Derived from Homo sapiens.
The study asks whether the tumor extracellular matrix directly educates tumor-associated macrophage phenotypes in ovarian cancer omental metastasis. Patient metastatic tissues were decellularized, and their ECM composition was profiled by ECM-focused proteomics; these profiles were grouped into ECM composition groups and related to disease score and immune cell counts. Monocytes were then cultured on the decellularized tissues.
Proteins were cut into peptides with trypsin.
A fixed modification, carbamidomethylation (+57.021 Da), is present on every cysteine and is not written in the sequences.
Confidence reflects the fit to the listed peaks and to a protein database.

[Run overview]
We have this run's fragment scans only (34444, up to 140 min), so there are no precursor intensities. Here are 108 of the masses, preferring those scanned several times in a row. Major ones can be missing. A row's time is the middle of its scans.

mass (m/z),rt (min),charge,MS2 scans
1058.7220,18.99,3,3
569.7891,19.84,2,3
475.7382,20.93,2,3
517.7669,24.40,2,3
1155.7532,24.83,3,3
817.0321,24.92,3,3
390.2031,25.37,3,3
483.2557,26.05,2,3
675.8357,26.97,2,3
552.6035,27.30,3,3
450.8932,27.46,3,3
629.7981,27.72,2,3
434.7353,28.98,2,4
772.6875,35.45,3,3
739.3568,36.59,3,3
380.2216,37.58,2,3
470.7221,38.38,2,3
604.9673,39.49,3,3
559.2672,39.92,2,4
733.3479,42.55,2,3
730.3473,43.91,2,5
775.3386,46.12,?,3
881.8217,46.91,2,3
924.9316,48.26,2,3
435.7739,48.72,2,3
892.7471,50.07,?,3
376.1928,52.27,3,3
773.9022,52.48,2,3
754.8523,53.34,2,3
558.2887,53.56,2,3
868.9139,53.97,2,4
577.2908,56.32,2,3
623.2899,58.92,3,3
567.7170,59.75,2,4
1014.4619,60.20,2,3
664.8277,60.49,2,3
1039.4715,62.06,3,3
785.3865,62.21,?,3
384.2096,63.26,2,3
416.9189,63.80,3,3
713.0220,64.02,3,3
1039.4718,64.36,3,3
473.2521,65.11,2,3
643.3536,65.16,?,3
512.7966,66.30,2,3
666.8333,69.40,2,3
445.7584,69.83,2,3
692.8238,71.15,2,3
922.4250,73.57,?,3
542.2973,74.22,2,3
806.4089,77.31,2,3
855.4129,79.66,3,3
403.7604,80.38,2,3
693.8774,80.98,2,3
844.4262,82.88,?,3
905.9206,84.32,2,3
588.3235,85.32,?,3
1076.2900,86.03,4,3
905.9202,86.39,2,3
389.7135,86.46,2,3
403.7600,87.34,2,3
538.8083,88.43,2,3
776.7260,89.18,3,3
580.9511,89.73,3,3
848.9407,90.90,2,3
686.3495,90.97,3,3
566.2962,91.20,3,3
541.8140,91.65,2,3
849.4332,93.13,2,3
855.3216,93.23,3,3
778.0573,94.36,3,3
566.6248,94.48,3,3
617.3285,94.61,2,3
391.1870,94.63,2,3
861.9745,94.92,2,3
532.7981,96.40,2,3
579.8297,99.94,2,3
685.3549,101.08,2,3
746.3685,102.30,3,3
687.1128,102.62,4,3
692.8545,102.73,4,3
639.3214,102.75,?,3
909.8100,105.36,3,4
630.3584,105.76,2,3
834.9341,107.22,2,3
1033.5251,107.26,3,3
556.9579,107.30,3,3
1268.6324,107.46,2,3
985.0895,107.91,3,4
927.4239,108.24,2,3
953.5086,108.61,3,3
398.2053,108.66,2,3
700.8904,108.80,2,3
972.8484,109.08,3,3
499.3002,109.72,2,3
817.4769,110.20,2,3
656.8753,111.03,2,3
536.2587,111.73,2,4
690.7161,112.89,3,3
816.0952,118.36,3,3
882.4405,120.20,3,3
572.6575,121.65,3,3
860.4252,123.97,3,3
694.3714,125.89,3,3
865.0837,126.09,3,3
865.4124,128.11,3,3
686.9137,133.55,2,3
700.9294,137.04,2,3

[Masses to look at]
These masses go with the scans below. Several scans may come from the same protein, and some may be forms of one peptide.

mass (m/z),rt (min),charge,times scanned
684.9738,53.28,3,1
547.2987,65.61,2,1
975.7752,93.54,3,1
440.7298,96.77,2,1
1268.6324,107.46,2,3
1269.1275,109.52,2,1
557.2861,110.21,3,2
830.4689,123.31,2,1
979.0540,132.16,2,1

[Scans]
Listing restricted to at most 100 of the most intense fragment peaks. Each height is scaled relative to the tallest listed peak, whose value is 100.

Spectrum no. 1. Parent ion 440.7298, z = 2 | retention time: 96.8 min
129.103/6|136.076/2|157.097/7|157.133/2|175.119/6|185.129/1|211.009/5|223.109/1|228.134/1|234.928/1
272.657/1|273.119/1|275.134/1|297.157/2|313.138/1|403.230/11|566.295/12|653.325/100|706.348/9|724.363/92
Suggested sequence: (carb)-LASYLDR
Estimated probability: 0.85
Explained peaks: 129.103: a1 | 136.076: imm(Y) | 157.097: b1 | 175.119: y1 | 228.134: b2 | 273.119: y2-NH3 | 297.157: b3-H2O | 403.230: y3 | 566.295: y4 | 653.325: y5 | 706.348: b6 | 724.363: y6

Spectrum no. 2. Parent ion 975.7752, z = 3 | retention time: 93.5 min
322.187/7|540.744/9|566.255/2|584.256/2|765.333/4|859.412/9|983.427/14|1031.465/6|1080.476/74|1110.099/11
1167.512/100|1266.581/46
Suggested sequence: SFLMHTAAGDEGGGQSLVSPGSCLEDFR
Estimated probability: 0.90
Explained peaks: 322.187: y2 | 540.744: y9++ | 566.255: y4 | 584.256: y10++ | 859.412: b8 | 983.427: y8 | 1031.465: b10 | 1080.476: y9 | 1167.512: y10 | 1266.581: y11

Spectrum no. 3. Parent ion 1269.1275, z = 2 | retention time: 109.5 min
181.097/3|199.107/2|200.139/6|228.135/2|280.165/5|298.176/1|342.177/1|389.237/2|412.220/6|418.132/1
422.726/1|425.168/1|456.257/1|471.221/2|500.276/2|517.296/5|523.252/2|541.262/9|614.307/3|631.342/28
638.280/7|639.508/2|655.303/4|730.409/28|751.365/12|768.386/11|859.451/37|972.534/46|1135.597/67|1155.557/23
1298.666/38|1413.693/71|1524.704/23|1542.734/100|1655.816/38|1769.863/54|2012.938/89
Suggested sequence: NIPTVNENLEN(deam)YYLEVNQLEK
Estimated probability: 0.99
Explained peaks: 181.097: PT-H2O internal | 199.107: PT internal | 200.139: a2 | 228.135: b2 | 280.165: PTV-H2O internal | 298.176: PTV internal | 342.177: VNQ internal | 389.237: y3 | 412.220: PTVN internal | 471.221: NENL internal | 500.276: y4-NH3 | 517.296: y4 | 541.262: PTVNE internal | 614.307: y5-NH3 | 631.342: y5 | 655.303: PTVNEN internal | 730.409: y6 | 751.365: b7-NH3 | 768.386: b7 | 859.451: y7 | 972.534: y8 | 1135.597: y9 | 1155.557: y19++ | 1298.666: y10 | 1413.693: y11 | 1524.704: y12-H2O | 1542.734: y12 | 1655.816: y13 | 1769.863: y14 | 2012.938: y16

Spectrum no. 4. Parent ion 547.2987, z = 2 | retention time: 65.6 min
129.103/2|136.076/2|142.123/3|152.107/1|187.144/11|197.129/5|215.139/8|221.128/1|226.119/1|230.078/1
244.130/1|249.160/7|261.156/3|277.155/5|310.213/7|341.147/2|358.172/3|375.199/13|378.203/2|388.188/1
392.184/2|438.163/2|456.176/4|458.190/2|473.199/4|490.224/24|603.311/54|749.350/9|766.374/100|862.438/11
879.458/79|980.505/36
Suggested sequence: LTLYLDNNK
Estimated probability: 0.99
Explained peaks: 129.103: y1-H2O | 136.076: imm(Y) | 187.144: a2 | 197.129: b2-H2O | 215.139: b2 | 230.078: DN internal | 244.130: y2-NH3 | 249.160: LY-CO internal | 261.156: y2 | 277.155: LY internal | 310.213: b3-H2O | 358.172: y3-NH3 | 375.199: y3 | 378.203: TLY internal | 392.184: YLD internal | 473.199: y4-NH3 | 490.224: y4 | 603.311: y5 | 749.350: y6-NH3 | 766.374: y6 | 862.438: y7-NH3 | 879.458: y7 | 980.505: y8

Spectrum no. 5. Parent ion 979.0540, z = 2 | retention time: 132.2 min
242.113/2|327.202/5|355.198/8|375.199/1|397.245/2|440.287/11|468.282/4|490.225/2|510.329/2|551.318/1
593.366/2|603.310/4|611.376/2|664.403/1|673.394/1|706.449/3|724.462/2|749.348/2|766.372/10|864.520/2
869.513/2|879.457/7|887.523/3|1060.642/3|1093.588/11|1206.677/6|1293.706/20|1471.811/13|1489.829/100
Against scan 4, the neutral mass is about 863.51 Da heavier. Recurring here: scan 4's y3, y4, y5, y6 and y7.
Suggested sequence: LPSGLPVSLLTLYLDNNK
Estimated probability: 0.99
Explained peaks: 242.113: PSG internal | 327.202: a4 | 355.198: b4 | 375.199: y3 | 397.245: LPVS internal | 440.287: a5 | 468.282: b5 | 490.225: y4 | 510.329: PVSLL internal | 551.318: PSGLPV internal | 603.310: y5 | 611.376: PVSLLT internal | 664.403: b7 | 749.348: y6-NH3 | 766.372: y6 | 864.520: b9 | 879.457: y7 | 1060.642: b11-H2O | 1093.588: y9 | 1206.677: y10 | 1293.706: y11 | 1471.811: y13-H2O | 1489.829: y13

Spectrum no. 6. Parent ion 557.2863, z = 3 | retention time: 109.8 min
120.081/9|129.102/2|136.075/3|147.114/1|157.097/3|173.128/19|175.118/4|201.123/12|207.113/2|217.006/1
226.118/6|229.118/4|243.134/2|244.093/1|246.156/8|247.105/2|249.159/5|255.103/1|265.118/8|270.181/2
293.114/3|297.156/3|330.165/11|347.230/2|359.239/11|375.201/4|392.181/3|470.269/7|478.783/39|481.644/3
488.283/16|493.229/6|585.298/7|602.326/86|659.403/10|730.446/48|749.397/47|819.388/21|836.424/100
Suggested sequence: SLEYLDLSFNQ(deam)IAR
Estimated probability: 0.95
Explained peaks: 120.081: imm(F) | 136.075: imm(Y) | 173.128: a2 | 175.118: y1 | 201.123: b2 | 229.118: LD internal | 243.134: LE internal | 244.093: NQ(deam) internal | 246.156: y2 | 265.118: EY-CO internal | 293.114: EY internal | 330.165: b3 | 359.239: y3 | 375.201: y6++ | 392.181: YLD internal | 470.269: y4-H2O | 488.283: y4 | 493.229: b4 | 585.298: y5-NH3 | 602.326: y5 | 749.397: y6 | 836.424: y7

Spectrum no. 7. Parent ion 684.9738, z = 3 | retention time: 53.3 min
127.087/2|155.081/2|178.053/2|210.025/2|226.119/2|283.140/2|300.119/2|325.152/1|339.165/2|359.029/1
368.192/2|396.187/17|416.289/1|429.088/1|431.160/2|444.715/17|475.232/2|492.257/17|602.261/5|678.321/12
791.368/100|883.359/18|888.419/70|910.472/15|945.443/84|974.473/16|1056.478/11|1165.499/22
Suggested sequence: GPP(ox)GAP(ox)GEMGPQGPP(ox)GEP(ox)GFR
Estimated probability: 0.40
Explained peaks: 127.087: a2 | 155.081: b2 | 226.119: PQ internal | 283.140: GPQ internal | 300.119: P(ox)GE internal | 325.152: b4 | 339.165: PP(ox)GA internal | 368.192: a5 | 396.187: b5 | 431.160: P(ox)GEM internal | 444.715: y8++ | 475.232: y4-NH3 | 492.257: y4 | 678.321: y6 | 791.368: y7 | 883.359: b10 | 888.419: y8 | 945.443: y9 | 1056.478: y10-NH3 | 1165.499: b13

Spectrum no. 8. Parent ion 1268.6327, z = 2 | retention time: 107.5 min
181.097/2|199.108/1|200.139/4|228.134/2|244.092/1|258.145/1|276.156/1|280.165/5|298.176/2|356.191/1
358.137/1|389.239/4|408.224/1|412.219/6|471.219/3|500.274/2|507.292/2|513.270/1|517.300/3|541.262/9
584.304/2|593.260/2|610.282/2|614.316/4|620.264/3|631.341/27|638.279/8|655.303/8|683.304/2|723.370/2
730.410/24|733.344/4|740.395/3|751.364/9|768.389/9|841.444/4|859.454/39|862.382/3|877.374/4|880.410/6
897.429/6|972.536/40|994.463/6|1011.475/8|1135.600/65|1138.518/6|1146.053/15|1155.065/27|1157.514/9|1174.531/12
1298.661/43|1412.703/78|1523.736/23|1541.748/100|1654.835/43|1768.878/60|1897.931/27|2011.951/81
Compared with scan 3, this peptide measures about 0.99 Da lighter. The peaks in common include scan 3's y3, y4, y5, y6, y7, y8, y9 and y10. Moved by the same mass: that scan's y11 to 1412.703, y12 to 1541.748, y13 to 1654.835, y14 to 1768.878, y16 to 2011.951.
Suggested sequence: NIPTVNENLENYYLEVNQLEK
Estimated probability: 0.99
Explained peaks: 181.097: PT-H2O internal | 199.108: PT internal | 200.139: a2 | 228.134: b2 | 244.092: NE internal | 258.145: y2-H2O | 276.156: y2 | 280.165: PTV-H2O internal | 298.176: PTV internal | 356.191: NQL internal | 358.137: NEN internal | 389.239: y3 | 408.224: b4-H2O | 412.219: PTVN internal | 471.219: NENL internal | 500.274: y4-NH3 | 507.292: b5-H2O | 517.300: y4 | 541.262: PTVNE internal | 614.316: y5-NH3 | 631.341: y5 | 655.303: PTVNEN internal | 730.410: y6 | 740.395: a7 | 751.364: b7-NH3 | 768.389: b7 | 841.444: y7-H2O | 859.454: y7 | 972.536: y8 | 1135.600: y9 | 1146.053: y19-H2O++ | 1155.065: y19++ | 1298.661: y10 | 1412.703: y11 | 1523.736: y12-H2O | 1541.748: y12 | 1654.835: y13 | 1768.878: y14 | 1897.931: y15 | 2011.951: y16

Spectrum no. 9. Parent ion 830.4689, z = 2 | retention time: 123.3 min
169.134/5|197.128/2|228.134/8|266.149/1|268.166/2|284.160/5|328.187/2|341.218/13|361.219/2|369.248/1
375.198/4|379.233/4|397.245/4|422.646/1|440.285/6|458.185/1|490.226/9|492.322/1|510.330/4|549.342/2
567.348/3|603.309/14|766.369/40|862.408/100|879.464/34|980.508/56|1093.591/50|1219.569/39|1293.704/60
Compared with scan 5, the neutral mass is about 297.17 Da lighter. Shared peaks include scan 5's y3, y4, y5, y6, y7, y9 and y11. Moved by the same mass: that scan's b9 to 567.348 (b6 here).
Suggested sequence: GLPVSLLTLYLDNNK
Estimated probability: 0.99
Explained peaks: 169.134: PV-CO internal | 197.128: PV internal | 266.149: PVS-H2O internal | 268.166: b3 | 284.160: PVS internal | 375.198: y3 | 397.245: LPVS internal | 490.226: y4 | 510.330: PVSLL internal | 549.342: b6-H2O | 567.348: b6 | 603.309: y5 | 766.369: y6 | 879.464: y7 | 980.508: y8 | 1093.591: y9 | 1293.704: y11

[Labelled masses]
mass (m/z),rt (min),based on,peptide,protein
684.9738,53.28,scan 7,GPP(ox)GAP(ox)GEMGPQGPP(ox)GEP(ox)GFR (only a guess),"COL4A2, if the peptide is right"
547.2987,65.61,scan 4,LTLYLDNNK,LUM
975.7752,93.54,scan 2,SFLMHTAAGDEGGGQSLVSPGSCLEDFR,COL4A2
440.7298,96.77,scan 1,(carb)-LASYLDR,KRT18 (or a close relative)
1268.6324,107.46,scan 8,NIPTVNENLENYYLEVNQLEK,LUM
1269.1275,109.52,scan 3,NIPTVNENLEN(deam)YYLEVNQLEK,LUM
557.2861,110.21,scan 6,SLEYLDLSFNQ(deam)IAR,LUM
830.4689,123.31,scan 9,GLPVSLLTLYLDNNK,LUM
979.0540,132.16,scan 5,LPSGLPVSLLTLYLDNNK,LUM

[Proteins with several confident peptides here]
- Scans 3, 4, 5, 6, 8 and 9: 5 peptides of Lumican (LUM, P51884). These scans cover residues 185-216 and 268-288 of its 338 residues.